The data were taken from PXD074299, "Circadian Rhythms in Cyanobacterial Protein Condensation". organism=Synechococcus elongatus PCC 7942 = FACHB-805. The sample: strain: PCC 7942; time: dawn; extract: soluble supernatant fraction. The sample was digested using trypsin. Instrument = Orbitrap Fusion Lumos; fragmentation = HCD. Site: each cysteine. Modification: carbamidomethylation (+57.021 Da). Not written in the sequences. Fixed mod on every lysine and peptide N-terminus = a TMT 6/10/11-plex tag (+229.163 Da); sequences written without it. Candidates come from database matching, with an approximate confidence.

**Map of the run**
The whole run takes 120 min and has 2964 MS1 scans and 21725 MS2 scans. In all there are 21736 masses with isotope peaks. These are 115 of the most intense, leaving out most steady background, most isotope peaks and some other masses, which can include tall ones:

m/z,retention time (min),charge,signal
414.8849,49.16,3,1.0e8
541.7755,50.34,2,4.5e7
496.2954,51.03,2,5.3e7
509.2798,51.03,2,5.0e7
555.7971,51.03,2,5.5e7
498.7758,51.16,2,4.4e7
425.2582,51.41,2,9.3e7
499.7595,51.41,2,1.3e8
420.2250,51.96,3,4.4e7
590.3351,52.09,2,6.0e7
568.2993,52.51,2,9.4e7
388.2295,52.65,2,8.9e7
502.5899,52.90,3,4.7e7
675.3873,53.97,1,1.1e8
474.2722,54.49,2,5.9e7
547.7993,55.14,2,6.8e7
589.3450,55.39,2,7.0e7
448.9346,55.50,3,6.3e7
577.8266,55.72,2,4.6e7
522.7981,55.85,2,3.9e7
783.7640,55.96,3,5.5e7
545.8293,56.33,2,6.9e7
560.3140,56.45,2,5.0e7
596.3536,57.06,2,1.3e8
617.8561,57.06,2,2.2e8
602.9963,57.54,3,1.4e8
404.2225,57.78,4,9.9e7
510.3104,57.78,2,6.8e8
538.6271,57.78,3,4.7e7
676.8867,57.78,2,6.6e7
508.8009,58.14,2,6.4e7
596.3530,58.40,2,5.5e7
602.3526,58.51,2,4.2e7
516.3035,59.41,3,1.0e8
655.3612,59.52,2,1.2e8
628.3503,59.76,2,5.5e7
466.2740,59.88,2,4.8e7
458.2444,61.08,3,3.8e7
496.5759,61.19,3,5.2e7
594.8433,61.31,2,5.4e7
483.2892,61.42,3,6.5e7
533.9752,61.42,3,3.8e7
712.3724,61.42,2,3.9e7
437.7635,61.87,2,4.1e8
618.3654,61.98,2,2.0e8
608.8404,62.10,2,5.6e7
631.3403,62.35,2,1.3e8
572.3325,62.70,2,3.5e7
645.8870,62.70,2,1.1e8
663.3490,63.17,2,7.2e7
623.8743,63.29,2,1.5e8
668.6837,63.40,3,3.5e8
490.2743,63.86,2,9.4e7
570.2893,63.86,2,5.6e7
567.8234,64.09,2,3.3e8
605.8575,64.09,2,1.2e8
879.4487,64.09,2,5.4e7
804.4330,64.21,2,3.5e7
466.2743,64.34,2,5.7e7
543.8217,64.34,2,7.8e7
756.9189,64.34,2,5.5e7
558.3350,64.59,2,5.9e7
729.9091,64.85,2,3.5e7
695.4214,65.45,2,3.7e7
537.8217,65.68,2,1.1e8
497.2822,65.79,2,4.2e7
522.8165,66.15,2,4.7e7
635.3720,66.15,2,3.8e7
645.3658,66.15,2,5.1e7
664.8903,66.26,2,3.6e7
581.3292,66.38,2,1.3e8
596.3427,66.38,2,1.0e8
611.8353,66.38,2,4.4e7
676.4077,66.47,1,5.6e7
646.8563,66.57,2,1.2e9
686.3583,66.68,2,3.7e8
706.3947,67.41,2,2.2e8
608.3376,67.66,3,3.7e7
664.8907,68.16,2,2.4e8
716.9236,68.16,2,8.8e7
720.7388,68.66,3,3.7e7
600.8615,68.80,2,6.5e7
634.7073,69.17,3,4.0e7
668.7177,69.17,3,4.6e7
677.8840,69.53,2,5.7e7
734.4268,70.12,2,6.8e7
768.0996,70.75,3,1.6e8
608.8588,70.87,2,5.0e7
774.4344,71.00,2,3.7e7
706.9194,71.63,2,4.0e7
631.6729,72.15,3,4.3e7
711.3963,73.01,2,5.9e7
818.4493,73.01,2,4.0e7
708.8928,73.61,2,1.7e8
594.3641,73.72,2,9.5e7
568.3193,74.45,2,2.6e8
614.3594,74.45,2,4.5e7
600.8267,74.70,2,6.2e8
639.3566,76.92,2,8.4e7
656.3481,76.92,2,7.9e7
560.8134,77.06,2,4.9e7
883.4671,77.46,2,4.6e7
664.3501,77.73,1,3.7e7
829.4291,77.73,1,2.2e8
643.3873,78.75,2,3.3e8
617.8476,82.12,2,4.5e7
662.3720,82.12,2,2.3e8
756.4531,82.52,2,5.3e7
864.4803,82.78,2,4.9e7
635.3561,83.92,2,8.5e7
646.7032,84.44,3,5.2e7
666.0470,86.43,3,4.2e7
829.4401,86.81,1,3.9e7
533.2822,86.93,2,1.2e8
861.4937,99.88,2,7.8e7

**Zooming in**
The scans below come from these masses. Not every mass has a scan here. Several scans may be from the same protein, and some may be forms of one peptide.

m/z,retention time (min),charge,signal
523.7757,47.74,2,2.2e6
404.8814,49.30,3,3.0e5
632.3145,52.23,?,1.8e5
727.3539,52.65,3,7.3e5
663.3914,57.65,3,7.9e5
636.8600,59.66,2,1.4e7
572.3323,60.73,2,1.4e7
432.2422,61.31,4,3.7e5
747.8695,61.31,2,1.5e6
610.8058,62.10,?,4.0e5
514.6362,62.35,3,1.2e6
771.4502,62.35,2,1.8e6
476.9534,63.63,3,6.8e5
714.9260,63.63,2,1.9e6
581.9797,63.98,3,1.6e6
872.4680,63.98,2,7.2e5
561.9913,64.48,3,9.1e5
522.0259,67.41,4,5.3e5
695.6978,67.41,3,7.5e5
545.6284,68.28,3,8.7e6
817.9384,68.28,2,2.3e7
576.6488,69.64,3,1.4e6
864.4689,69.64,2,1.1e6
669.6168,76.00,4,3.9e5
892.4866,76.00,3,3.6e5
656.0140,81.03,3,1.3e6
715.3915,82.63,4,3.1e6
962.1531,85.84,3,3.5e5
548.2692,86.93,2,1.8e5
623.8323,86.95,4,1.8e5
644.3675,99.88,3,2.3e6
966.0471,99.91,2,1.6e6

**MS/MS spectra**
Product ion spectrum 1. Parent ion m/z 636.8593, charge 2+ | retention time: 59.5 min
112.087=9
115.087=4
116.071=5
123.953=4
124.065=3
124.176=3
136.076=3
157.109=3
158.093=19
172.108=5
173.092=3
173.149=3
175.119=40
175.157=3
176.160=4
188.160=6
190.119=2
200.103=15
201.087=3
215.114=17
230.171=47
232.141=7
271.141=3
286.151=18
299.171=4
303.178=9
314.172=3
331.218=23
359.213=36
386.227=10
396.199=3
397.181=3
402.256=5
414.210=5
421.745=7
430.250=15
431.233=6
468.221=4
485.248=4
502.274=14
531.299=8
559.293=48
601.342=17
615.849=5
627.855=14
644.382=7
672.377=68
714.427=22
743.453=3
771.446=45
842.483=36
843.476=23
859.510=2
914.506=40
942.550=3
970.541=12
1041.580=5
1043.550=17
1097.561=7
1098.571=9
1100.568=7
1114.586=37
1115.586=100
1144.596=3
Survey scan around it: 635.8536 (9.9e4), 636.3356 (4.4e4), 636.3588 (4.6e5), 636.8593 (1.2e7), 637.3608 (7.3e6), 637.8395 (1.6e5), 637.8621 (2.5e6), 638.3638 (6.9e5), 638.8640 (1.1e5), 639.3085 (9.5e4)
Interpreted peaks: 175.119: y1 +R, 232.141: y2 +G, 303.178: y3 +A, 431.233: y4 +Q, 502.274: y5 +A, 601.342: y6 +V, 714.427: y7 +I, 843.476: y8 +E, 914.506: y9 +A, 359.213: b1 +E, 430.250: b2 +A, 559.293: b3 +E, 672.377: b4 +I, 771.446: b5 +V, 842.483: b6 +A, 970.541: b7 +Q, 1041.580: b8 +A, 157.109: y1-H2O, 158.093: y1-NH3, 215.114: y2-NH3, 286.151: y3-NH3, 414.210: y4-NH3, 485.248: y5-NH3, 331.218: a1, 402.256: a2, 531.299: a3, 644.382: a4, 743.453: a5, 942.550: a7, 627.855: parent-H2O(2+), 172.108: AQ-CO internal, 173.092: AE-CO internal, 200.103: AQ internal, 201.087: AE internal, 271.141: AQA internal, 299.171: VAQ internal, 314.172: AEI internal, 112.087: Imm-R-NH3, 230.171: intact tag
Possible identities:
1. EAEIVAQAGR (confidence 99%)

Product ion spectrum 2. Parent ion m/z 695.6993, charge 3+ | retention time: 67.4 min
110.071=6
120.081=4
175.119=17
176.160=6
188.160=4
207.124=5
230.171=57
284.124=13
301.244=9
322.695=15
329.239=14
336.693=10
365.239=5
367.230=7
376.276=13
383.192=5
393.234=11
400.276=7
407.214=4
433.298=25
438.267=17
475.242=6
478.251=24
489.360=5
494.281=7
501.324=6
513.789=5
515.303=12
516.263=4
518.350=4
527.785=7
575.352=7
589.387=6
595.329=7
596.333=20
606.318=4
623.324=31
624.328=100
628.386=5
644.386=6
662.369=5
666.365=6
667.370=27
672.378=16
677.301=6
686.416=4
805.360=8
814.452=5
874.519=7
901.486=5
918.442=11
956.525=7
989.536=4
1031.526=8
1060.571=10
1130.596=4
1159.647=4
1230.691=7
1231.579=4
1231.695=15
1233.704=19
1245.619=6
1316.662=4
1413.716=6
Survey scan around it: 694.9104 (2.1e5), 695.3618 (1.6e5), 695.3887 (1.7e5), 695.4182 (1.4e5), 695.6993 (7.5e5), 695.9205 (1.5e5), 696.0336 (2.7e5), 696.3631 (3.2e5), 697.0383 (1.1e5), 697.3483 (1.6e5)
Interpreted peaks: 175.119: y1 +R, 475.242: y3 +WN, 677.301: y5 +SD, 805.360: y6 +Q, 918.442: y7 +L, 1031.526: y8 +L, 516.263: y8(2+), 1130.596: y9 +V, 1245.619: y10 +D, 1316.662: y11 +A, 1413.716: y12 +P, 367.230: b1 +H, 438.267: b2 +A, 672.378: b4 +PH, 336.693: b4(2+), 478.251: b7(2+) +PAD, 527.785: b8(2+) +V, 644.386: a4, 284.124: PAD internal, 383.192: PADV internal, 110.071: Imm-H, 230.171: intact tag
Possible identities:
1. HAPHPADVLLQSDWNR (confidence 99%)
Probable co-eluting peptide: VADLVNDGK [z=2] - 376.276: y1, 400.276: b2, 433.298: y2, 515.303: b3, 628.386: b4, 662.369: y4, 874.519: y6, 956.525: b7, 989.536: y7, 1060.571: y8

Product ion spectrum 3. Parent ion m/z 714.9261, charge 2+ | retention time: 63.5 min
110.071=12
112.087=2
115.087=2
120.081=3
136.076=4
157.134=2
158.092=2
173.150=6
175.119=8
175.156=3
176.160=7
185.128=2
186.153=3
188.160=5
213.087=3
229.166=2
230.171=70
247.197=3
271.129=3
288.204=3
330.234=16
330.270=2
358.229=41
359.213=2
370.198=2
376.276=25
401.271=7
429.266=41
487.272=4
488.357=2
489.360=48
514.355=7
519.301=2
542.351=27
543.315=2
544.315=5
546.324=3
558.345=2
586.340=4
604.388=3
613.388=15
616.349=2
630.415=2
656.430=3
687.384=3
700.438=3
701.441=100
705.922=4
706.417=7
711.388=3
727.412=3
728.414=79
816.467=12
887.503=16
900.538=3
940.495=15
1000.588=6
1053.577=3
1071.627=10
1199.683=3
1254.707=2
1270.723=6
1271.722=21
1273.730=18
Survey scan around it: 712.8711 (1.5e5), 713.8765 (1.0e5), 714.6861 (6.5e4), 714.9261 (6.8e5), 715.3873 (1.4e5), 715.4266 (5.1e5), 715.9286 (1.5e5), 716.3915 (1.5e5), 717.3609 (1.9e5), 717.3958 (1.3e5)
Interpreted peaks: 376.276: y1 +K, 489.360: y2 +L, 604.388: y3 +D, 701.441: y4 +P, 816.467: y5 +D, 887.503: y6 +A, 1000.588: y7 +I, 1071.627: y8 +A, 358.229: b1 +Q, 429.266: b2 +A, 542.351: b3 +I, 613.388: b4 +A, 728.414: b5 +D, 940.495: b7 +PD, 1053.577: b8 +L, 711.388: b5-NH3, 330.234: a1, 401.271: a2, 514.355: a3, 705.922: parent-H2O(2+), 706.417: parent-NH3(2+), 157.134: AI-CO internal, 185.128: AI internal, 213.087: DP internal, 230.171: intact tag
Possible identities:
1. QAIADPDLK (confidence 99%)

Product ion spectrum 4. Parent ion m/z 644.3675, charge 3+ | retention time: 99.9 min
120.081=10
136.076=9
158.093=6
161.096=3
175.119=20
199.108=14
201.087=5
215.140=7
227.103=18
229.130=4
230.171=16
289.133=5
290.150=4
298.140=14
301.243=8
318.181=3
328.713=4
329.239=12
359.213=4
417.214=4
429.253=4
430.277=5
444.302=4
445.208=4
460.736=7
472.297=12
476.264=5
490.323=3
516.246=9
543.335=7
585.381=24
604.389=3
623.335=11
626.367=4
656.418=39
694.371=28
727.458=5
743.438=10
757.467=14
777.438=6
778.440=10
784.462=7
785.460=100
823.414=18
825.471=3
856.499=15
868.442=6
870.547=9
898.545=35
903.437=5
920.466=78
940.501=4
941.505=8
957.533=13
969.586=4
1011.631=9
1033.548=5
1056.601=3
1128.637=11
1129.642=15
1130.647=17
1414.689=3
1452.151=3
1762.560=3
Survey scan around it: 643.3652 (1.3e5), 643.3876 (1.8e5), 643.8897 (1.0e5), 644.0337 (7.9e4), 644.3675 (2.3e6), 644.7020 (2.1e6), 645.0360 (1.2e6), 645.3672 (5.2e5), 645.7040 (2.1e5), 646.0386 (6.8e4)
Interpreted peaks: 175.119: y1 +R, 476.264: y4 +AVM, 623.335: y5 +F, 694.371: y6 +A, 823.414: y7 +E, 920.466: y8 +P, 460.736: y8(2+), 1033.548: y9 +L, 359.213: b1 +E, 472.297: b2 +L, 585.381: b3 +L, 656.418: b4 +A, 785.460: b5 +E, 898.545: b6 +L, 1011.631: b7 +L, 158.093: y1-NH3, 289.133: y2-NH3, 903.437: y8-NH3, 444.302: a2, 757.467: a5, 870.547: a6, 199.108: PE-CO internal, 201.087: AE internal, 227.103: PE internal, 290.150: AFA internal, 298.140: PEA internal, 318.181: FAV internal, 445.208: PEAF internal, 516.246: PEAFA internal, 120.081: Imm-F, 230.171: intact tag
Possible identities:
1. ELLAELLPEAFAVMR (confidence 99%)

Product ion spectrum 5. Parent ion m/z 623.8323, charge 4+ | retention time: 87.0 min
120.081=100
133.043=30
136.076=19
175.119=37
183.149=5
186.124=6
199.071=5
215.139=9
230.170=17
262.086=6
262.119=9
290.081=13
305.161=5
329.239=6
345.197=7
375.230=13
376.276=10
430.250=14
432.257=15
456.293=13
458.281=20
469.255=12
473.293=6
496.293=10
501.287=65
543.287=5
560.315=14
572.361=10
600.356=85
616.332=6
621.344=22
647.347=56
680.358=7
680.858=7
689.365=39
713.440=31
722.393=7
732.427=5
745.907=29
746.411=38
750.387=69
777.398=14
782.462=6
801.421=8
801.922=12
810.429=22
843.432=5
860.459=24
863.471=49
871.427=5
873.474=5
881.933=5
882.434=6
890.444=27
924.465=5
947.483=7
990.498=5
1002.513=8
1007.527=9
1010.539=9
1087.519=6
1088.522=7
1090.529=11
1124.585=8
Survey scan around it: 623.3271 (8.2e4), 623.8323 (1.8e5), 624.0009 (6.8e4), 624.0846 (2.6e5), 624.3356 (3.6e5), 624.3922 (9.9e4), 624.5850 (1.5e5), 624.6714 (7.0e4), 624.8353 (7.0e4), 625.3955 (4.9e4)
Interpreted peaks: 175.119: y1 +R, 456.293: y4 +PAL, 375.230: y6(2+) +HR, 496.293: y8(2+) +LE, 689.365: y11(2+) +EQE, 745.907: y12(2+) +I, 810.429: y13(2+) +E, 890.444: y14(2+) +C, 430.250: b2 +EA, 501.287: b3 +A, 600.356: b4 +V, 713.440: b5 +L, 873.474: b6 +C, 1002.513: b7 +E, 732.427: y6-NH3, 616.332: y10-NH3(2+), 680.358: y11-H2O(2+), 680.858: y11-NH3(2+), 801.421: y13-H2O(2+), 801.922: y13-NH3(2+), 881.933: y14-NH3(2+), 473.293: a3, 572.361: a4, 262.086: CE-CO internal, 290.081: CE internal, 133.043: Imm-C(cam), 230.170: intact tag, 882.434: y14-NH3(2+)+i
Possible identities:
1. EAAVLCEIEQELEHRPALR (confidence 99%)
Probable co-eluting peptide: DIYELFNVSQGTVR [z=3] - 432.257: y4, 458.281: b2, 560.315: y5, 621.344: b3, 647.347: y6, 746.411: y7, 750.387: b4, 860.459: y8, 863.471: b5, 1007.527: y9, 1010.539: b6, 1124.585: b7

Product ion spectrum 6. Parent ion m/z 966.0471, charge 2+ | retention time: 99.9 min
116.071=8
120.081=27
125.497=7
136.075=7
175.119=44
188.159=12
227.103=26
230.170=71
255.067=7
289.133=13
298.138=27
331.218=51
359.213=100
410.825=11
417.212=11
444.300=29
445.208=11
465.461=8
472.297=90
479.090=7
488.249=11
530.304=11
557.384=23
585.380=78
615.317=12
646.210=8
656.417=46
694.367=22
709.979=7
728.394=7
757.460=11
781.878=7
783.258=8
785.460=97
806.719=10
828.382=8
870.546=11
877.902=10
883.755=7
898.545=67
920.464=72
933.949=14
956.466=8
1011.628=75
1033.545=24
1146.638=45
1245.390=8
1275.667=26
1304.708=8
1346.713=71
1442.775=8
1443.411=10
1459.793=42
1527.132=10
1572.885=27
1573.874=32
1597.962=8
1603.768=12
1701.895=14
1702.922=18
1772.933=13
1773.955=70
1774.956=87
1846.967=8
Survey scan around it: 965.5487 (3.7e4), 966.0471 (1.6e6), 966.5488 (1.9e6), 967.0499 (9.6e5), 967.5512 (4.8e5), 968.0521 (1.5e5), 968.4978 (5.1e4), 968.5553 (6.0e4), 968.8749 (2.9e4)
The same neutral mass as scan 4, at another charge and at about the same time. The peaks in common include scan 4's b4, b5, b6, b7, y1, y6, y8 and y9.
Interpreted peaks: 175.119: y1 +R, 694.367: y6, 920.464: y8 +PE, 1033.545: y9 +L, 1146.638: y10 +L, 1275.667: y11 +E, 1346.713: y12 +A, 1459.793: y13 +L, 1572.885: y14 +L, 359.213: b1 +E, 472.297: b2 +L, 585.380: b3 +L, 656.417: b4 +A, 785.460: b5 +E, 898.545: b6 +L, 1011.628: b7 +L, 289.133: y2-NH3, 1442.775: y13-NH3, 331.218: a1, 444.300: a2, 557.384: a3, 757.460: a5, 870.546: a6, 227.103: PE internal, 298.138: PEA internal, 445.208: PEAF internal, 615.317: PEAFAV internal, 120.081: Imm-F, 230.170: intact tag, 1573.874: y14+i
Possible identities:
1. ELLAELLPEAFAVMR (confidence 99%)

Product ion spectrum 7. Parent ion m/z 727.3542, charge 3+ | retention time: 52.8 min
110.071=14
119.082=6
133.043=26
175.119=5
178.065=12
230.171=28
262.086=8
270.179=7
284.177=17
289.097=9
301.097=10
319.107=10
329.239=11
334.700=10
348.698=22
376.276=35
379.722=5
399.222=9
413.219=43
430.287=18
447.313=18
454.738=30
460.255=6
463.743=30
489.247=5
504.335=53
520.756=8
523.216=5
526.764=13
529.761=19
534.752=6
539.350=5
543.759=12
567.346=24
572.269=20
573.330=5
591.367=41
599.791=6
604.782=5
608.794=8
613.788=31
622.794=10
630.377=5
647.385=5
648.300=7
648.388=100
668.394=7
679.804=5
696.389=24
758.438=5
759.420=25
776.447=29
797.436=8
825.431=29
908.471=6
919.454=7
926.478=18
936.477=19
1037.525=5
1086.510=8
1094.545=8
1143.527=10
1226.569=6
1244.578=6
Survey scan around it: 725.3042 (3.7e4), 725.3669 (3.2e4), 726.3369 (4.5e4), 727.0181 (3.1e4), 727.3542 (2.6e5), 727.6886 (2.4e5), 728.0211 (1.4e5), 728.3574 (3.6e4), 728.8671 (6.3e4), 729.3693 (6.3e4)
Interpreted peaks: 376.276: y1 +K, 447.313: y2 +A, 504.335: y3 +G, 591.367: y4 +S, 648.388: y5 +G, 776.447: y6 +Q, 936.477: y7 +C, 1037.525: y8 +T, 1094.545: y9 +G, 329.239: b1 +V, 430.287: b2 +T, 567.346: b3 +H, 284.177: b3(2+), 696.389: b4 +E, 348.698: b4(2+), 825.431: b5 +E, 413.219: b5(2+), 926.478: b6 +T, 463.743: b6(2+), 1086.510: b7 +C, 543.759: b7(2+), 1143.527: b8 +G, 572.269: b8(2+), 1244.578: b9 +T, 622.794: b9(2+), 630.377: y5-H2O, 758.438: y6-H2O, 759.420: y6-NH3, 379.722: y6-H2O(2+), 919.454: y7-NH3, 908.471: b6-H2O, 454.738: b6-H2O(2+), 534.752: b7-H2O(2+), 1226.569: b9-H2O, 613.788: b9-H2O(2+), 539.350: a3, 668.394: a4, 797.436: a5, 262.086: TC internal, 289.097: CQ internal, 301.097: TCG-H2O internal, 319.107: TCG internal, 110.071: Imm-H, 133.043: Imm-C(cam), 230.171: intact tag
Possible identities:
1. VTHEETCGTCQGSGAK (confidence 99%)

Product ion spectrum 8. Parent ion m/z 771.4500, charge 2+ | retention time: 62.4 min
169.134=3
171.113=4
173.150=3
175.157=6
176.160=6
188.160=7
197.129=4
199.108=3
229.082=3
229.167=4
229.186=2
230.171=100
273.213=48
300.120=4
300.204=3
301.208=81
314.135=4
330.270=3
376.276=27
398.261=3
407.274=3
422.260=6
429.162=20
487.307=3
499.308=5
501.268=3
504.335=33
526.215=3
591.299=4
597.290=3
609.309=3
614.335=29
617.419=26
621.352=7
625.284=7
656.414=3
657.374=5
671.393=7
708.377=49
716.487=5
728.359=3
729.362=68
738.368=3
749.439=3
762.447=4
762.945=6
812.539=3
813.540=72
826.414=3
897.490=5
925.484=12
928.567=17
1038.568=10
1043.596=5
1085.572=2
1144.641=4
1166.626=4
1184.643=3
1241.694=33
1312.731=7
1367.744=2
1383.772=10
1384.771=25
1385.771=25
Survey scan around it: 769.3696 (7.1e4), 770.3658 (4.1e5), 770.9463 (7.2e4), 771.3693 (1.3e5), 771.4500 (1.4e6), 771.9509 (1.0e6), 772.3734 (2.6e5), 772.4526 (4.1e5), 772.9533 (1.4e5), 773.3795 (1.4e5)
Interpreted peaks: 376.276: y1 +K, 504.335: y2 +Q, 617.419: y3 +I, 716.487: y4 +V, 813.540: y5 +P, 407.274: y5(2+), 928.567: y6 +D, 1043.596: y7 +D, 1144.641: y8 +T, 1241.694: y9 +P, 621.352: y9(2+), 301.208: b1 +A, 398.261: b2 +P, 499.308: b3 +T, 614.335: b4 +D, 729.362: b5 +D, 826.414: b6 +P, 925.484: b7 +V, 1038.568: b8 +I, 1166.626: b9 +Q, 487.307: y2-NH3, 273.213: a1, 897.490: a7, 762.447: parent-H2O(2+), 762.945: parent-NH3(2+), 169.134: PV-CO internal, 171.113: PT-CO internal, 197.129: PV internal, 199.108: PT internal, 314.135: PTD internal, 429.162: PTDD internal, 526.215: PTDDP internal, 625.284: PTDDPV internal, 230.171: intact tag
Possible identities:
1. APTDDPVIQK (confidence 99%)

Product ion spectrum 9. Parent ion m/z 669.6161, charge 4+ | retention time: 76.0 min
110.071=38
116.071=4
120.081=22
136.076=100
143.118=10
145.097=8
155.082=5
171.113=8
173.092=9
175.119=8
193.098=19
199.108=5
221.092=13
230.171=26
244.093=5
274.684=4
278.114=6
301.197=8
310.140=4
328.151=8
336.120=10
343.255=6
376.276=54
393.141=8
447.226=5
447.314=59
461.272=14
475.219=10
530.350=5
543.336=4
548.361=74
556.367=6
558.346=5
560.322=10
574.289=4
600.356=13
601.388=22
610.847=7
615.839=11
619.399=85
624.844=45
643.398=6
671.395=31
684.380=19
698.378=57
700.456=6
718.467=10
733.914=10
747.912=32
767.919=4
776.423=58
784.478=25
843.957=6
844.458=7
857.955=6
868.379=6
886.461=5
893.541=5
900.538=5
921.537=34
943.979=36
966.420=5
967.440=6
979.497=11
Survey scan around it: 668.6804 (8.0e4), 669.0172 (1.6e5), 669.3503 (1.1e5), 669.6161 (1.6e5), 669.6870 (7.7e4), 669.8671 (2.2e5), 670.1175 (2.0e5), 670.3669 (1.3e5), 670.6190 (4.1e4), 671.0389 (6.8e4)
Interpreted peaks: 376.276: y1 +K, 447.314: y2 +A, 548.361: y3 +T, 274.684: y3(2+), 619.399: y4 +A, 718.467: y5 +V, 343.255: b1 +L, 543.336: b3 +AE, 671.395: b4 +Q, 784.478: b5 +I, 921.537: b6 +H, 461.272: b6(2+), 560.322: b8(2+) +PT, 624.844: b9(2+) +E, 698.378: b10(2+) +F, 747.912: b11(2+) +V, 776.423: b12(2+) +G, 857.955: b13(2+) +Y, 886.461: b14(2+) +G, 943.979: b15(2+) +D, 979.497: b16(2+) +A, 530.350: y3-H2O, 601.388: y4-H2O, 301.197: y4-H2O(2+), 700.456: y5-H2O, 615.839: b9-H2O(2+), 643.398: a4, 893.541: a6, 143.118: AV-CO internal, 145.097: AT-CO internal, 155.082: AT-H2O internal, 171.113: AV internal, 173.092: AT internal, 193.098: GY-CO internal, 199.108: PT internal, 221.092: GY internal, 244.093: GDA internal, 278.114: GYG internal, 310.140: PTE-H2O internal, 328.151: PTE internal, 336.120: YGD internal, 393.141: GYGD internal, 475.219: PTEF internal, 574.289: PTEFV internal, 110.071: Imm-H, 120.081: Imm-F, 136.076: Imm-Y, 230.171: intact tag
Possible identities:
1. LAEQIHPTEFVGYGDAVATAK (confidence 99%)
Probable co-eluting peptide: GITINTAHVEYETGNR [z=3] - 175.119: y1, 447.226: y4, 868.379: y7, 900.538: b7, 967.440: y8

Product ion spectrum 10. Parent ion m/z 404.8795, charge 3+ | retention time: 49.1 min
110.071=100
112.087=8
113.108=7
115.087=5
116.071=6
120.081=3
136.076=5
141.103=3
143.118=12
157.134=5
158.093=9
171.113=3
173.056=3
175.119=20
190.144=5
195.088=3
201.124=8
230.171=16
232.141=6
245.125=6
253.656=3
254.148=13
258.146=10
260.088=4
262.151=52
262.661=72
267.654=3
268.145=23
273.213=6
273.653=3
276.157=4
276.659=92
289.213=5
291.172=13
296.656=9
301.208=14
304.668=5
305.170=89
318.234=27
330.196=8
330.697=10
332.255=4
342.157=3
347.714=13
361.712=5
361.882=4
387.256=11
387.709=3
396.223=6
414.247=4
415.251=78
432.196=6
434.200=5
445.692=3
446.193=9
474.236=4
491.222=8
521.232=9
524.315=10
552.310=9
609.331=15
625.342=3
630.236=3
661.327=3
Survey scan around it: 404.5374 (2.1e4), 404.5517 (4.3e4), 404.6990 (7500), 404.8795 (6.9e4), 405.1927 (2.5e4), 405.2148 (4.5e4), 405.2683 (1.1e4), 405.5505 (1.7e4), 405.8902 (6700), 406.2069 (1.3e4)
Interpreted peaks: 175.119: y1 +R, 301.208: b1 +A, 158.093: y1-NH3, 273.213: a1, 112.087: Imm-R-NH3, 136.076: Imm-Y, 230.171: intact tag
Possible identities:
1. AM[+15.9949]VGGVDYR (confidence 30%)

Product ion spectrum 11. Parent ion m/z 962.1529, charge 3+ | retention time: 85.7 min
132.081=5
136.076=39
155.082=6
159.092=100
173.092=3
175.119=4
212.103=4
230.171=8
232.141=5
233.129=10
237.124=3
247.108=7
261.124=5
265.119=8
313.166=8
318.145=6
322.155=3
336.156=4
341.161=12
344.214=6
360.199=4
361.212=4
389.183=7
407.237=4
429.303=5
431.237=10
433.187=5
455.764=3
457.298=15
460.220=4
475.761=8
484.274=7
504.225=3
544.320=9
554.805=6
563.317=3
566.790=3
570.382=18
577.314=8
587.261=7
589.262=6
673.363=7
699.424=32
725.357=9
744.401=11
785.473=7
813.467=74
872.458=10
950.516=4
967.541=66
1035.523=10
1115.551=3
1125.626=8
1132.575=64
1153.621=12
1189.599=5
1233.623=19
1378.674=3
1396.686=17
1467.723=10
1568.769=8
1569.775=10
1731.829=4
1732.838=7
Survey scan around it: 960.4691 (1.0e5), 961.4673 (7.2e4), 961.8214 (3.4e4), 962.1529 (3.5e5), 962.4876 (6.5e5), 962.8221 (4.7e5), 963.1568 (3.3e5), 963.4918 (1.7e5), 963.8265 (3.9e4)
Interpreted peaks: 175.119: y1 +R, 232.141: y2 +G, 360.199: y3 +Q, 431.237: y4 +A, 544.320: y5 +I, 673.363: y6 +E, 744.401: y7 +A, 872.458: y8 +Q, 1035.523: y9 +Y, 1132.575: y10 +P, 566.790: y10(2+), 1233.623: y11 +T, 1396.686: y12 +Y, 1467.723: y13 +A, 1568.769: y14 +T, 1731.829: y15 +Y, 344.214: b1 +N, 457.298: b2 +I, 570.382: b3 +L, 699.424: b4 +E, 813.467: b5 +N, 967.541: b7 +PG, 1153.621: b8 +W, 1115.551: y10-NH3, 1378.674: y12-H2O, 725.357: y13-H2O(2+), 950.516: b7-NH3, 429.303: a2, 785.473: a5, 1125.626: a8, 155.082: PG internal, 173.092: TA internal, 212.103: NP internal, 233.129: PY-CO internal, 237.124: YT-CO internal, 247.108: YT-H2O internal, 261.124: PY internal, 265.119: YT internal, 318.145: YTA-H2O internal, 336.156: YTA internal, 341.161: PGW internal, 389.183: PYQ internal, 460.220: PYQA internal, 504.225: PGWY internal, 589.262: PYQAE internal, 136.076: Imm-Y, 159.092: Imm-W, 230.171: intact tag, 1569.775: y14+i, 1732.838: y15+i
Possible identities:
1. NILENPGWYTAYTPYQAEIAQGR (confidence 99%)

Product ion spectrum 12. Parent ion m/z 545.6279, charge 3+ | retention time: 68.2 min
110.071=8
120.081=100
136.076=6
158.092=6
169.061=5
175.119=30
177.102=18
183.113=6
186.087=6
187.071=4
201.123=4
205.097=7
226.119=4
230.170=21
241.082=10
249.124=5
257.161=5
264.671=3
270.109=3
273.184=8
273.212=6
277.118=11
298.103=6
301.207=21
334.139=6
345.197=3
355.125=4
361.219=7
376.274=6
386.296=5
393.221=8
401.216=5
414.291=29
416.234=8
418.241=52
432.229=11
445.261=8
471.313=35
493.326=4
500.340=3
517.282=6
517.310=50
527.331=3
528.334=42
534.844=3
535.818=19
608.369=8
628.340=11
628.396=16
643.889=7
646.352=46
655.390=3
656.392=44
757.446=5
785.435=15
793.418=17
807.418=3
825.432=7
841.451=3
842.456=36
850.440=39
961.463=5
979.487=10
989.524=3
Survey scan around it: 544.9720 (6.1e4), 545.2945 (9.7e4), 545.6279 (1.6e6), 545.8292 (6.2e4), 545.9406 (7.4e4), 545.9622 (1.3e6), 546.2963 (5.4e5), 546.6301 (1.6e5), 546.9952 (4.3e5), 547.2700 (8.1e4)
Interpreted peaks: 175.119: y1 +R, 361.219: y3 +SV, 418.241: y4 +G, 517.310: y5 +V, 646.352: y6 +E, 793.418: y7 +F, 850.440: y8 +G, 979.487: y9 +E, 301.207: b1 +A, 414.291: b2 +L, 471.313: b3 +G, 528.334: b4 +G, 656.392: b5 +Q, 785.435: b6 +E, 842.456: b7 +G, 989.524: b8 +F, 158.092: y1-NH3, 257.161: y2-NH3, 401.216: y4-NH3, 628.340: y6-H2O, 825.432: b7-NH3, 273.212: a1, 386.296: a2, 500.340: a4, 628.396: a5, 757.446: a6, 169.061: EG-H2O internal, 177.102: GF-CO internal, 186.087: GQ internal, 187.071: EG internal, 205.097: GF internal, 249.124: FE-CO internal, 277.118: FE internal, 334.139: EGF internal, 120.081: Imm-F, 230.170: intact tag
Possible identities:
1. ALGGQEGFEVGSVR (confidence 99%)

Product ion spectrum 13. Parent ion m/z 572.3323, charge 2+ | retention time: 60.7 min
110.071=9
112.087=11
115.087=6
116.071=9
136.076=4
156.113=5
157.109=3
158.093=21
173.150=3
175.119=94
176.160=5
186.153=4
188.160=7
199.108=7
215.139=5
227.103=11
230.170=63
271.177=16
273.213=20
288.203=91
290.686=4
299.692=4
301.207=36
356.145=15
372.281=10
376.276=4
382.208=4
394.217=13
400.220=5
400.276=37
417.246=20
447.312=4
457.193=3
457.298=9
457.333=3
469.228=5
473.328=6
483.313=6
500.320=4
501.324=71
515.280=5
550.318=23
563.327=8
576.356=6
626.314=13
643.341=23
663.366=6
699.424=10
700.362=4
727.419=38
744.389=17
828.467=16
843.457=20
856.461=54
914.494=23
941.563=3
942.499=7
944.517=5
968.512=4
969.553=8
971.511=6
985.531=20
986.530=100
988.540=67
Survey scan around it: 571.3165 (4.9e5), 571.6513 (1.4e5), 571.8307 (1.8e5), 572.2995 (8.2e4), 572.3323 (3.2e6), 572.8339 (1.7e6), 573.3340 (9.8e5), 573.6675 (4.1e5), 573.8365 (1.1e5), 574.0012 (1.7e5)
Interpreted peaks: 175.119: y1 +R, 288.203: y2 +L, 417.246: y3 +E, 643.341: y5 +PE, 744.389: y6 +T, 843.457: y7 +V, 301.207: b1 +A, 400.276: b2 +V, 501.324: b3 +T, 727.419: b5 +PE, 856.461: b6 +E, 969.553: b7 +L, 157.109: y1-H2O, 158.093: y1-NH3, 271.177: y2-NH3, 400.220: y3-NH3, 626.314: y5-NH3, 483.313: b3-H2O, 273.213: a1, 372.281: a2, 473.328: a3, 699.424: a5, 828.467: a6, 941.563: a7, 563.327: parent-H2O(2+), 199.108: TP internal, 227.103: PE internal, 356.145: PEE internal, 457.193: TPEE internal, 469.228: PEEL internal, 112.087: Imm-R-NH3, 230.170: intact tag
Possible identities:
1. AVTPEELR (confidence 99%)

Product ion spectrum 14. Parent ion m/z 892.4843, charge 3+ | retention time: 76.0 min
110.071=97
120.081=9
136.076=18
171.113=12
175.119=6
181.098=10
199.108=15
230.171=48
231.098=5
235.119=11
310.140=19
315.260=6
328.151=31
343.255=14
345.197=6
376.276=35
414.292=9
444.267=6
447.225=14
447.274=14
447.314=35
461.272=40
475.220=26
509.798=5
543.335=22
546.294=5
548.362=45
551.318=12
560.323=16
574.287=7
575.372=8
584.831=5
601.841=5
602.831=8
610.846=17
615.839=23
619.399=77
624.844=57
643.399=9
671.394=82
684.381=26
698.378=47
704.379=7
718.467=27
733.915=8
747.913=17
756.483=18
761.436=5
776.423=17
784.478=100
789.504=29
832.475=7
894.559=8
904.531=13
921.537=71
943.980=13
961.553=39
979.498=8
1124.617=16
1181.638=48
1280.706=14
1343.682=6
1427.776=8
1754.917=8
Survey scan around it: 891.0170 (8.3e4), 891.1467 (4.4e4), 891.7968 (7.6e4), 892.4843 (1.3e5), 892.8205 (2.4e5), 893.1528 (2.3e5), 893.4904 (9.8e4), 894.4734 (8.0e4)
The same neutral mass as scan 9, at another charge and at about the same time. Shared peaks include that scan's b12(2+), b15(2+), b16(2+), y1, y2, y3, y4 and y5.
Interpreted peaks: 376.276: y1 +K, 447.314: y2 +A, 548.362: y3 +T, 619.399: y4 +A, 718.467: y5 +V, 789.504: y6 +A, 904.531: y7 +D, 961.553: y8 +G, 1124.617: y9 +Y, 1181.638: y10 +G, 1280.706: y11 +V, 1427.776: y12 +F, 1754.917: y15 +PTE, 343.255: b1 +L, 414.292: b2 +A, 543.335: b3 +E, 671.394: b4 +Q, 784.478: b5 +I, 921.537: b6 +H, 461.272: b6(2+), 509.798: b7(2+) +P, 560.323: b8(2+) +T, 624.844: b9(2+) +E, 698.378: b10(2+) +F, 747.913: b11(2+) +V, 776.423: b12(2+) +G, 943.980: b15(2+) +YGD, 979.498: b16(2+) +A, 551.318: b8-H2O(2+), 615.839: b9-H2O(2+), 315.260: a1, 643.399: a4, 756.483: a5, 171.113: AV internal, 181.098: PT-H2O internal, 199.108: PT internal, 231.098: TE internal, 235.119: HP internal, 310.140: PTE-H2O internal, 328.151: PTE internal, 475.220: PTEF internal, 574.287: PTEFV internal, 110.071: Imm-H, 120.081: Imm-F, 136.076: Imm-Y, 230.171: intact tag
Possible identities:
1. LAEQIHPTEFVGYGDAVATAK (confidence 99%)

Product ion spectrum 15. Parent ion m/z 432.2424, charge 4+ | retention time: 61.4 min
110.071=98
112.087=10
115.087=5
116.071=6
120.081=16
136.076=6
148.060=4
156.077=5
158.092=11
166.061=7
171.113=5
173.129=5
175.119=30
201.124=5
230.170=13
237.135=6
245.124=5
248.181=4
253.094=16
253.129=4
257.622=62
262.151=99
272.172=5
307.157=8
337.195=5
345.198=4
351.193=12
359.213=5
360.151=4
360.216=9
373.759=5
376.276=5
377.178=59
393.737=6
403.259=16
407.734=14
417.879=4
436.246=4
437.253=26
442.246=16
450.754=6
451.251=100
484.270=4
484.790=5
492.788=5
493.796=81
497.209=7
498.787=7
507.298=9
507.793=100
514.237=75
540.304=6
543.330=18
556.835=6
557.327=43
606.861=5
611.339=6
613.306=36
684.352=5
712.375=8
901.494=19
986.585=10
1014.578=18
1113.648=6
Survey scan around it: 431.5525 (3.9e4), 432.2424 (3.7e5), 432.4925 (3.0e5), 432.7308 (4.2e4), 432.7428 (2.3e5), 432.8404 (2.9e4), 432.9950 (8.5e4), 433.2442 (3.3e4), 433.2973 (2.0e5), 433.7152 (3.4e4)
Interpreted peaks: 175.119: y1 +R, 262.151: y2 +S, 377.178: y3 +D, 514.237: y4 +H, 257.622: y4(2+), 613.306: y5 +V, 307.157: y5(2+), 712.375: y6 +V, 345.198: b1 +D, 351.193: b4(2+) +RAE, 407.734: b5(2+) +L, 901.494: b6 +S, 451.251: b6(2+), 1014.578: b7 +L, 507.793: b7(2+), 1113.648: b8 +V, 557.327: b8(2+), 606.861: b9(2+) +V, 158.092: y1-NH3, 245.124: y2-NH3, 360.151: y3-NH3, 497.209: y4-NH3, 484.270: b2-NH3, 684.352: b4-NH3, 442.246: b6-H2O(2+), 498.787: b7-H2O(2+), 986.585: a7, 173.129: LS-CO internal, 201.124: LS internal, 237.135: VH internal, 253.094: HD internal, 110.071: Imm-H, 112.087: Imm-R-NH3, 230.170: intact tag
Possible identities:
1. DRAELSLVVHDSR (confidence 99%)

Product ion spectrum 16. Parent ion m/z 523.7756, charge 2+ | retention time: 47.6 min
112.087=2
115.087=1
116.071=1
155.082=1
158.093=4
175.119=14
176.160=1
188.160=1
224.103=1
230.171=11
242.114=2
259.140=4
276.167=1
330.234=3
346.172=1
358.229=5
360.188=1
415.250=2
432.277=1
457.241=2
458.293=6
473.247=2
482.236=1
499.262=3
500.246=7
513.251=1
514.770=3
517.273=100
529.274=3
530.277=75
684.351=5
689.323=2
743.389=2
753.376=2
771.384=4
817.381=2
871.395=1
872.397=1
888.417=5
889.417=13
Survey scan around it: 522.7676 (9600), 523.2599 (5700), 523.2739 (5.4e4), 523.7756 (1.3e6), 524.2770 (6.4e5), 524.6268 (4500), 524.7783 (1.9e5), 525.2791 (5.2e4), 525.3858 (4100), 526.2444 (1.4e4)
Interpreted peaks: 175.119: y1 +R, 276.167: y2 +T, 517.273: y5 +PGS, 259.140: y5(2+), 689.323: y7 +GD, 358.229: b1 +Q, 415.250: b2 +G, 530.277: b3 +D, 684.351: b5 +PG, 771.384: b6 +S, 158.093: y1-NH3, 346.172: y3-NH3, 499.262: y5-H2O, 500.246: y5-NH3, 513.251: b3-NH3, 753.376: b6-H2O, 330.234: a1, 743.389: a6, 514.770: parent-H2O(2+), 155.082: PG internal, 224.103: PGS-H2O internal, 242.114: PGS internal, 112.087: Imm-R-NH3, 230.171: intact tag
Possible identities:
1. QGDPGSTR (confidence 99%)

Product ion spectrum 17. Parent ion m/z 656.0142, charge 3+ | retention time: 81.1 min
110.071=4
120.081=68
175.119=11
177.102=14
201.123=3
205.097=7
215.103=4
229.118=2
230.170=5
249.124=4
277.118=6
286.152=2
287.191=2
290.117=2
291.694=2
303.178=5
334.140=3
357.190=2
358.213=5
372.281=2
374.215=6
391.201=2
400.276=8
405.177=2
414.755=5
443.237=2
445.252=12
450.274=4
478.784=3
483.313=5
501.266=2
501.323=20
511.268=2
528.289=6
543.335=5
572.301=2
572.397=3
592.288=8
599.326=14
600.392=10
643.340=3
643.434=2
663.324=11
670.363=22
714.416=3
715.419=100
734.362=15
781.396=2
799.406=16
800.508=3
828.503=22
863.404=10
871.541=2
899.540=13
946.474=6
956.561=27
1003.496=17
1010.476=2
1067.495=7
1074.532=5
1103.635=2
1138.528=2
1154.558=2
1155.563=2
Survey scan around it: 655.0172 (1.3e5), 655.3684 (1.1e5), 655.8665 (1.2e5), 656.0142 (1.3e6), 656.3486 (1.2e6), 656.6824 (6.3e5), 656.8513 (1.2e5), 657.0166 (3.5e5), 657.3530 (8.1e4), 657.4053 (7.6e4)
Interpreted peaks: 175.119: y1 +R, 303.178: y2 +Q, 374.215: y3 +A, 445.252: y4 +A, 592.288: y5 +M[+15.9949], 663.324: y6 +A, 734.362: y7 +A, 863.404: y8 +E, 1010.476: y9 +F, 1067.495: y10 +G, 1138.528: y11 +A, 287.191: b1 +G, 400.276: b2 +L, 501.323: b3 +T, 600.392: b4 +V, 715.419: b5 +D, 828.503: b6 +L, 899.540: b7 +A, 956.561: b8 +G, 1103.635: b9 +F, 286.152: y2-NH3, 357.190: y3-NH3, 528.289: y5-CH4SO, 599.326: y6-CH4SO, 670.363: y7-CH4SO, 799.406: y8-CH4SO, 946.474: y9-CH4SO, 1003.496: y10-CH4SO, 1074.532: y11-CH4SO, 483.313: b3-H2O, 372.281: a2, 572.397: a4, 800.508: a6, 871.541: a7, 177.102: GF-CO internal, 201.123: TV internal, 205.097: GF internal, 215.103: VD internal, 229.118: DL internal, 249.124: FE-CO internal, 277.118: FE internal, 290.117: AAM[+15.9949] internal, 334.140: GFE internal, 405.177: AGFE internal, 120.081: Imm-F, 230.170: intact tag
Possible identities:
1. GLTVDLAGFEAAM[+15.9949]AAQR (confidence 99%)

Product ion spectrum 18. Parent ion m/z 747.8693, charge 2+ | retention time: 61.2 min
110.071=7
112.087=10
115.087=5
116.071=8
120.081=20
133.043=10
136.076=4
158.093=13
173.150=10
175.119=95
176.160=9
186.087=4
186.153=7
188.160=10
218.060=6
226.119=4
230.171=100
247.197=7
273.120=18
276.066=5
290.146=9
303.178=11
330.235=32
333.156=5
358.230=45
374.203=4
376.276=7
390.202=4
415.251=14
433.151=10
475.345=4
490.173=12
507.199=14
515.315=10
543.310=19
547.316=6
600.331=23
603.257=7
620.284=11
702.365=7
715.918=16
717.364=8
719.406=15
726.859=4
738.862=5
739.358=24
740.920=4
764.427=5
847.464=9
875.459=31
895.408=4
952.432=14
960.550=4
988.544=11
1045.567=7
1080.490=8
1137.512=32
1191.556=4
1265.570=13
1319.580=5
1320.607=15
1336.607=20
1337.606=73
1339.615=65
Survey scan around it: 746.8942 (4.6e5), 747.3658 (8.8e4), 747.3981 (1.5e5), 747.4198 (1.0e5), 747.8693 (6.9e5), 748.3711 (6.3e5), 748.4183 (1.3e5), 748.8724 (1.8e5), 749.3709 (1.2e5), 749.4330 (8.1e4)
Interpreted peaks: 175.119: y1 +R, 290.146: y2 +D, 507.199: y4 +GC, 620.284: y5 +L, 895.408: y7 +FQ, 952.432: y8 +G, 1080.490: y9 +Q, 1137.512: y10 +G, 358.230: b1 +Q, 415.251: b2 +G, 543.310: b3 +Q, 600.331: b4 +G, 875.459: b6 +FQ, 988.544: b7 +L, 1045.567: b8 +G, 158.093: y1-NH3, 273.120: y2-NH3, 433.151: y3-NH3, 490.173: y4-NH3, 603.257: y5-NH3, 330.235: a1, 515.315: a3, 847.464: a6, 960.550: a7, 738.862: parent-H2O(2+), 739.358: parent-NH3(2+), 186.087: GQ internal, 218.060: GC internal, 276.066: CD internal, 333.156: QGF internal, 112.087: Imm-R-NH3, 120.081: Imm-F, 133.043: Imm-C(cam), 230.171: intact tag
Possible identities:
1. QGQGFQLGCDR (confidence 99%)

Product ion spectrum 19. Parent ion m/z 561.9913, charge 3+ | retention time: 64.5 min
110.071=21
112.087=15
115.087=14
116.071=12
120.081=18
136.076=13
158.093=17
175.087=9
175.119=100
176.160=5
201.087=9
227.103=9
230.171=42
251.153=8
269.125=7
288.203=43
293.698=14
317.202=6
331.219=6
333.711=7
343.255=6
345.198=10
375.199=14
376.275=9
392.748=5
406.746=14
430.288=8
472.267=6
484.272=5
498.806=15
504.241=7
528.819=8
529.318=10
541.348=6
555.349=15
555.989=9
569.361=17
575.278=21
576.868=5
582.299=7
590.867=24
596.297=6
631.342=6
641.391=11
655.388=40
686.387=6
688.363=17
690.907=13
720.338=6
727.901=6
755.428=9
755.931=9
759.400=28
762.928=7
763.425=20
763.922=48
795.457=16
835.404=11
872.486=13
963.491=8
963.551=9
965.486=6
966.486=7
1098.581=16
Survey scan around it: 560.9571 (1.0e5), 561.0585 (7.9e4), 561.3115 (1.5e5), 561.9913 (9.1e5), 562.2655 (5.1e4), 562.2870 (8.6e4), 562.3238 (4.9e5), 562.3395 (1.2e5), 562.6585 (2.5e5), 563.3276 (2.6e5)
Interpreted peaks: 175.119: y1 +R, 375.199: y3 +AE, 504.241: y4 +E, 575.278: y5 +A, 688.363: y6 +I, 759.400: y7 +A, 872.486: y8 +I, 1098.581: y10 +PE, 331.219: b1 +T, 430.288: b2 +V, 293.698: b3(2+) +R, 406.746: b5(2+) +PE, 498.806: b7(2+) +IA, 555.349: b8(2+) +I, 590.867: b9(2+) +A, 655.388: b10(2+) +E, 690.907: b11(2+) +A, 755.428: b12(2+) +E, 158.093: y1-NH3, 569.361: b3-NH3, 333.711: b4-NH3(2+), 795.457: b5-NH3, 555.989: parent-H2O(3+), 201.087: AE internal, 227.103: PE internal, 112.087: Imm-R-NH3, 230.171: intact tag, 755.931: b12(2+)+i
Possible identities:
1. TVRPEIAIAEAER (confidence 99%)

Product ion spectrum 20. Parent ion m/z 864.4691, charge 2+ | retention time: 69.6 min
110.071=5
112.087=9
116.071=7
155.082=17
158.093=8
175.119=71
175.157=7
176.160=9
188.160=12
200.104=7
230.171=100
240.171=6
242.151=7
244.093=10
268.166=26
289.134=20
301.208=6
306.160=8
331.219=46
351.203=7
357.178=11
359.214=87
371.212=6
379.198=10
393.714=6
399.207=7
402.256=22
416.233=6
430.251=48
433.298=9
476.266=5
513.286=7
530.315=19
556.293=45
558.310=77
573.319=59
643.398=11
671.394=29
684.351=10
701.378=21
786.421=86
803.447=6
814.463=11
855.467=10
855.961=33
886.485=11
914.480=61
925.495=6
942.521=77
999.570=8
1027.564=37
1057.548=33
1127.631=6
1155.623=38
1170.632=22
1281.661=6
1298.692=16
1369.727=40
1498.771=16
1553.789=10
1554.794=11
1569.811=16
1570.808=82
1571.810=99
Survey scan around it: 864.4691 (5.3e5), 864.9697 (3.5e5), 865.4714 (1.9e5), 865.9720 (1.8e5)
Interpreted peaks: 175.119: y1 +R, 306.160: y2 +M, 476.266: y4 +GL, 573.319: y5 +P, 701.378: y6 +Q, 814.463: y7 +I, 942.521: y8 +Q, 1057.548: y9 +D, 1170.632: y10 +I, 1298.692: y11 +Q, 1369.727: y12 +A, 359.214: b1 +E, 430.251: b2 +A, 558.310: b3 +Q, 671.394: b4 +I, 786.421: b5 +D, 914.480: b6 +Q, 1027.564: b7 +I, 1155.623: b8 +Q, 158.093: y1-NH3, 289.134: y2-NH3, 556.293: y5-NH3, 684.351: y6-NH3, 925.495: y8-NH3, 1281.661: y11-NH3, 331.219: a1, 402.256: a2, 530.315: a3, 643.398: a4, 886.485: a6, 999.570: a7, 1127.631: a8, 855.467: parent-H2O(2+), 855.961: parent-NH3(2+), 155.082: PG internal, 200.104: AQ internal, 242.151: QI internal, 244.093: DQ internal, 268.166: PGL internal, 357.178: QID internal, 399.207: PGLM internal, 112.087: Imm-R-NH3, 230.171: intact tag
Possible identities:
1. EAQIDQIQPGLMR (confidence 99%)

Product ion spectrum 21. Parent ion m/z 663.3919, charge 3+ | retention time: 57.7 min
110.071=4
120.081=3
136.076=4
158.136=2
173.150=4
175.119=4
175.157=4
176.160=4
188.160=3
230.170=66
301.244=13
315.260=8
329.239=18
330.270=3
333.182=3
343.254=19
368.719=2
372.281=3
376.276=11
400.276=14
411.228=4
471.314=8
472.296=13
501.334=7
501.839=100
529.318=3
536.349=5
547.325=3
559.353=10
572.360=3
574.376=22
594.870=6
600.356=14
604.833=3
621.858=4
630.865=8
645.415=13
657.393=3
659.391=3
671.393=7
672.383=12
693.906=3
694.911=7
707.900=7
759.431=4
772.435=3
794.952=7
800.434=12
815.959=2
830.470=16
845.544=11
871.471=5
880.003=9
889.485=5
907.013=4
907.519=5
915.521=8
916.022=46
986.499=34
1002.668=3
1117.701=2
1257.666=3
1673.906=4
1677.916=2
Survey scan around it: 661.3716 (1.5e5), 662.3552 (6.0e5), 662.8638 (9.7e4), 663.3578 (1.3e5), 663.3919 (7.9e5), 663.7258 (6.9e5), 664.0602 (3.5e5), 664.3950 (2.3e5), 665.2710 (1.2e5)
Interpreted peaks: 376.276: y1 +K, 574.376: y3 +PT, 645.415: y4 +A, 1002.668: y5 +K, 501.839: y5(2+), 1117.701: y6 +N[+0.9840], 559.353: y6(2+), 594.870: y7(2+) +A, 659.391: y8(2+) +E, 694.911: y9(2+) +A, 759.431: y10(2+) +E, 794.952: y11(2+) +A, 830.470: y12(2+) +A, 329.239: b1 +V, 400.276: b2 +A, 471.314: b3 +A, 600.356: b4 +E, 671.393: b5 +A, 800.434: b6 +E, 871.471: b7 +A, 986.499: b8 +N[+0.9840], 672.383: b9(2+) +K, 707.900: b10(2+) +A, 301.244: a1, 372.281: a2, 572.360: a4, 772.435: a6, 657.393: parent-H2O(3+), 230.170: intact tag
Possible identities:
1. VAAEAEAN[+0.9840]KAPTK (confidence 99%)

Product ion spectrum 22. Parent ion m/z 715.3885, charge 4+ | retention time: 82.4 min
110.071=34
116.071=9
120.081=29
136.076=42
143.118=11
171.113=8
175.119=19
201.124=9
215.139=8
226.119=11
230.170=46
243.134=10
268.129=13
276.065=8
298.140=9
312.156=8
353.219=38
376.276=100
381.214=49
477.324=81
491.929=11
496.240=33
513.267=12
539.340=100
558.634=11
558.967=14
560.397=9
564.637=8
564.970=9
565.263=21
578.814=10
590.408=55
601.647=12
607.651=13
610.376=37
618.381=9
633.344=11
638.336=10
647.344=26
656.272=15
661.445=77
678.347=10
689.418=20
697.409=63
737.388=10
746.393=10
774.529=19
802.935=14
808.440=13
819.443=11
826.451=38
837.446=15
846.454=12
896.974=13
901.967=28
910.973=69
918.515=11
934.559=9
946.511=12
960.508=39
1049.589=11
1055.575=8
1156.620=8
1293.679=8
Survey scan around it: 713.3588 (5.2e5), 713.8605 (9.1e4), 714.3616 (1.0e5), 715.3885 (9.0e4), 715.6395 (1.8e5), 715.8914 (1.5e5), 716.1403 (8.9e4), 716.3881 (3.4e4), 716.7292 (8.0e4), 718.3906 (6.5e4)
Interpreted peaks: 376.276: y1 +K, 539.340: y2 +Y, 610.376: y3 +A, 697.409: y4 +S, 826.451: y5 +E, 819.443: b5, 918.515: b6 +V, 1055.575: b7 +H, 1156.620: b8 +T, 578.814: b8(2+), 1293.679: b9 +H, 647.344: b9(2+), 746.393: b11(2+) +PT, 802.935: b12(2+) +L, 846.454: b13(2+) +S, 564.637: b13(3+), 910.973: b14(2+) +E, 607.651: b14(3+), 960.508: b15(2+) +V, 808.440: y5-H2O, 638.336: b9-H2O(2+), 737.388: b11-H2O(2+), 837.446: b13-H2O(2+), 901.967: b14-H2O(2+), 201.124: LS internal, 215.139: TL internal, 243.134: IE internal, 110.071: Imm-H, 120.081: Imm-F, 136.076: Imm-Y, 230.170: intact tag, 564.970: b13(3+)+i
Possible identities:
1. ELAFEVHTHPTLSEVIESAYK (confidence 99%)

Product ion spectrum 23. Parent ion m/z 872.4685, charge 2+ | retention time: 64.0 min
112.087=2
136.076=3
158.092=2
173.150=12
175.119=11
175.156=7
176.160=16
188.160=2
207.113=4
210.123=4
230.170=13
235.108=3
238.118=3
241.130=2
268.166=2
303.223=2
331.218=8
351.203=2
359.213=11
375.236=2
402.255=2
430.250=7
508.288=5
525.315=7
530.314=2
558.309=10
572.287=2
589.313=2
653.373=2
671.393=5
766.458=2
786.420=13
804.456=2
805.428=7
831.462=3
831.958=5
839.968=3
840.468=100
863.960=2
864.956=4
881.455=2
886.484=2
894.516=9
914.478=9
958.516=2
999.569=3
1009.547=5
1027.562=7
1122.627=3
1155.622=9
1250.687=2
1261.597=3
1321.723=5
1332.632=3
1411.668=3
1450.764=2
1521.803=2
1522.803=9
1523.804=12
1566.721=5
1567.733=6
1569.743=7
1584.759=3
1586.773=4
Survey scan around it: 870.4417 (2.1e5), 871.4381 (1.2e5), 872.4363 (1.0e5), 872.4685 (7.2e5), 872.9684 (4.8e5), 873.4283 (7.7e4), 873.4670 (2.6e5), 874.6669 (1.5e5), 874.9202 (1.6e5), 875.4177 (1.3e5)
Compared with scan 20, the neutral mass is about 16.00 Da heavier. Shared peaks include that scan's b2, b3, b4, b5, b6, b7, b8 and y1. Moved by the same mass: scan 20's y5 to 589.313, y8 to 958.516.
Interpreted peaks: 175.119: y1 +R, 589.313: y5, 958.516: y8 +QIQ, 359.213: b1 +E, 430.250: b2 +A, 558.309: b3 +Q, 671.393: b4 +I, 786.420: b5 +D, 914.478: b6 +Q, 1027.562: b7 +I, 1155.622: b8 +Q, 158.092: y1-NH3, 525.315: y5-CH4SO, 572.287: y5-NH3, 653.373: y6-CH4SO, 766.458: y7-CH4SO, 894.516: y8-CH4SO, 1122.627: y10-CH4SO, 1250.687: y11-CH4SO, 1321.723: y12-CH4SO, 1009.547: b7-H2O, 331.218: a1, 402.255: a2, 530.314: a3, 886.484: a6, 999.569: a7, 840.468: parent-CH4SO(2+), 863.960: parent-NH3(2+), 268.166: PGL internal, 112.087: Imm-R-NH3, 230.170: intact tag
Possible identities:
1. EAQIDQIQPGLM[+15.9949]R (confidence 98%)

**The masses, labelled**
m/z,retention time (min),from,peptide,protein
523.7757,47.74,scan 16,QGDPGSTR,secA
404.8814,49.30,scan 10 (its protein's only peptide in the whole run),AM[+15.9949]VGGVDYR (only a guess),"Penicillin-binding protein 1A (Q31K18), if the peptide is right (rests on one peptide)"
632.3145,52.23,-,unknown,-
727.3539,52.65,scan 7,VTHEETCGTCQGSGAK,dnaJ
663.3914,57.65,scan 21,VAAEAEAN[+0.9840]KAPTK,Uncharacterized protein (Q31PZ5)
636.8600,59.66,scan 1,EAEIVAQAGR,secA
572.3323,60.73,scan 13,AVTPEELR,alaS
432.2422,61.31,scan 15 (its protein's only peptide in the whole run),DRAELSLVVHDSR,Peptidase C14 caspase domain-containing protein (Q31RJ1) (rests on one peptide)
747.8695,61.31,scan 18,QGQGFQLGCDR,ispE
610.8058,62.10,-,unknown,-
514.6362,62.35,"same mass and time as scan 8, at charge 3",APTDDPVIQK,secA
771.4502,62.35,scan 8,APTDDPVIQK,secA
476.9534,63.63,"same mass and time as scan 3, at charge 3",QAIADPDLK,ispE
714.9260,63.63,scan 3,QAIADPDLK,ispE
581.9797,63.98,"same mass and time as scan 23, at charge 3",EAQIDQIQPGLM[+15.9949]R,secA
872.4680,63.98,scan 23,EAQIDQIQPGLM[+15.9949]R,secA
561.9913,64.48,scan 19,TVRPEIAIAEAER,CBS (Q31PL3)
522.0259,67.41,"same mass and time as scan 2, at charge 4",HAPHPADVLLQSDWNR,gcvP
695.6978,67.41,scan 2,HAPHPADVLLQSDWNR,gcvP
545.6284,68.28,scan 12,ALGGQEGFEVGSVR,Dihydrolipoyl dehydrogenase (Q31NZ1)
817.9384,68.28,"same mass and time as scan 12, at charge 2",ALGGQEGFEVGSVR,Dihydrolipoyl dehydrogenase (Q31NZ1)
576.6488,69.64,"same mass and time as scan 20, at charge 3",EAQIDQIQPGLMR,secA
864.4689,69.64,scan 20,EAQIDQIQPGLMR,secA
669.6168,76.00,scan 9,LAEQIHPTEFVGYGDAVATAK,alaS
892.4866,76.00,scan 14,LAEQIHPTEFVGYGDAVATAK,alaS
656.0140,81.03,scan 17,GLTVDLAGFEAAM[+15.9949]AAQR,alaS
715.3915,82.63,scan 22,ELAFEVHTHPTLSEVIESAYK,Dihydrolipoyl dehydrogenase (Q31NZ1)
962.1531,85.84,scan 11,NILENPGWYTAYTPYQAEIAQGR,gcvP
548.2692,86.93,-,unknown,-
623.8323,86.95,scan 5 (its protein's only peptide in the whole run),EAAVLCEIEQELEHRPALR,Co-chaperone DjlA N-terminal domain-containing protein (Q31N33) (rests on one peptide)
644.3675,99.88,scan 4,ELLAELLPEAFAVMR,secA
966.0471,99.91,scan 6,ELLAELLPEAFAVMR,secA

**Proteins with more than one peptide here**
- Scans 1, 4, 6, 8, 16, 20 and 23: 5 peptides of Protein translocase subunit SecA (secA, Q55357). These scans cover residues 62-76, 484-493, 621-630, 683-690 and 854-866 of its 948 residues.
- Scans 2 and 11: 2 peptides of Glycine dehydrogenase (decarboxylating) (gcvP, Q31LJ2). These scans cover residues 95-117 and 890-905 of its 953 residues.
- Scans 3 and 18: 2 peptides of 4-diphosphocytidyl-2-C-methyl-D-erythritol kinase (ispE, Q31RH7). These scans cover residues 48-58 and 288-296 of its 314 residues.
- Scans 9, 13, 14 and 17: 3 peptides of Alanine--tRNA ligase (alaS, Q31PW3). These scans cover residues 408-424, 445-465 and 599-606 of its 876 residues.
- Scans 12 and 22: 2 peptides of Dihydrolipoyl dehydrogenase (Synpcc7942_1198, Q31NZ1). These scans cover residues 380-393 and 452-472 of its 479 residues.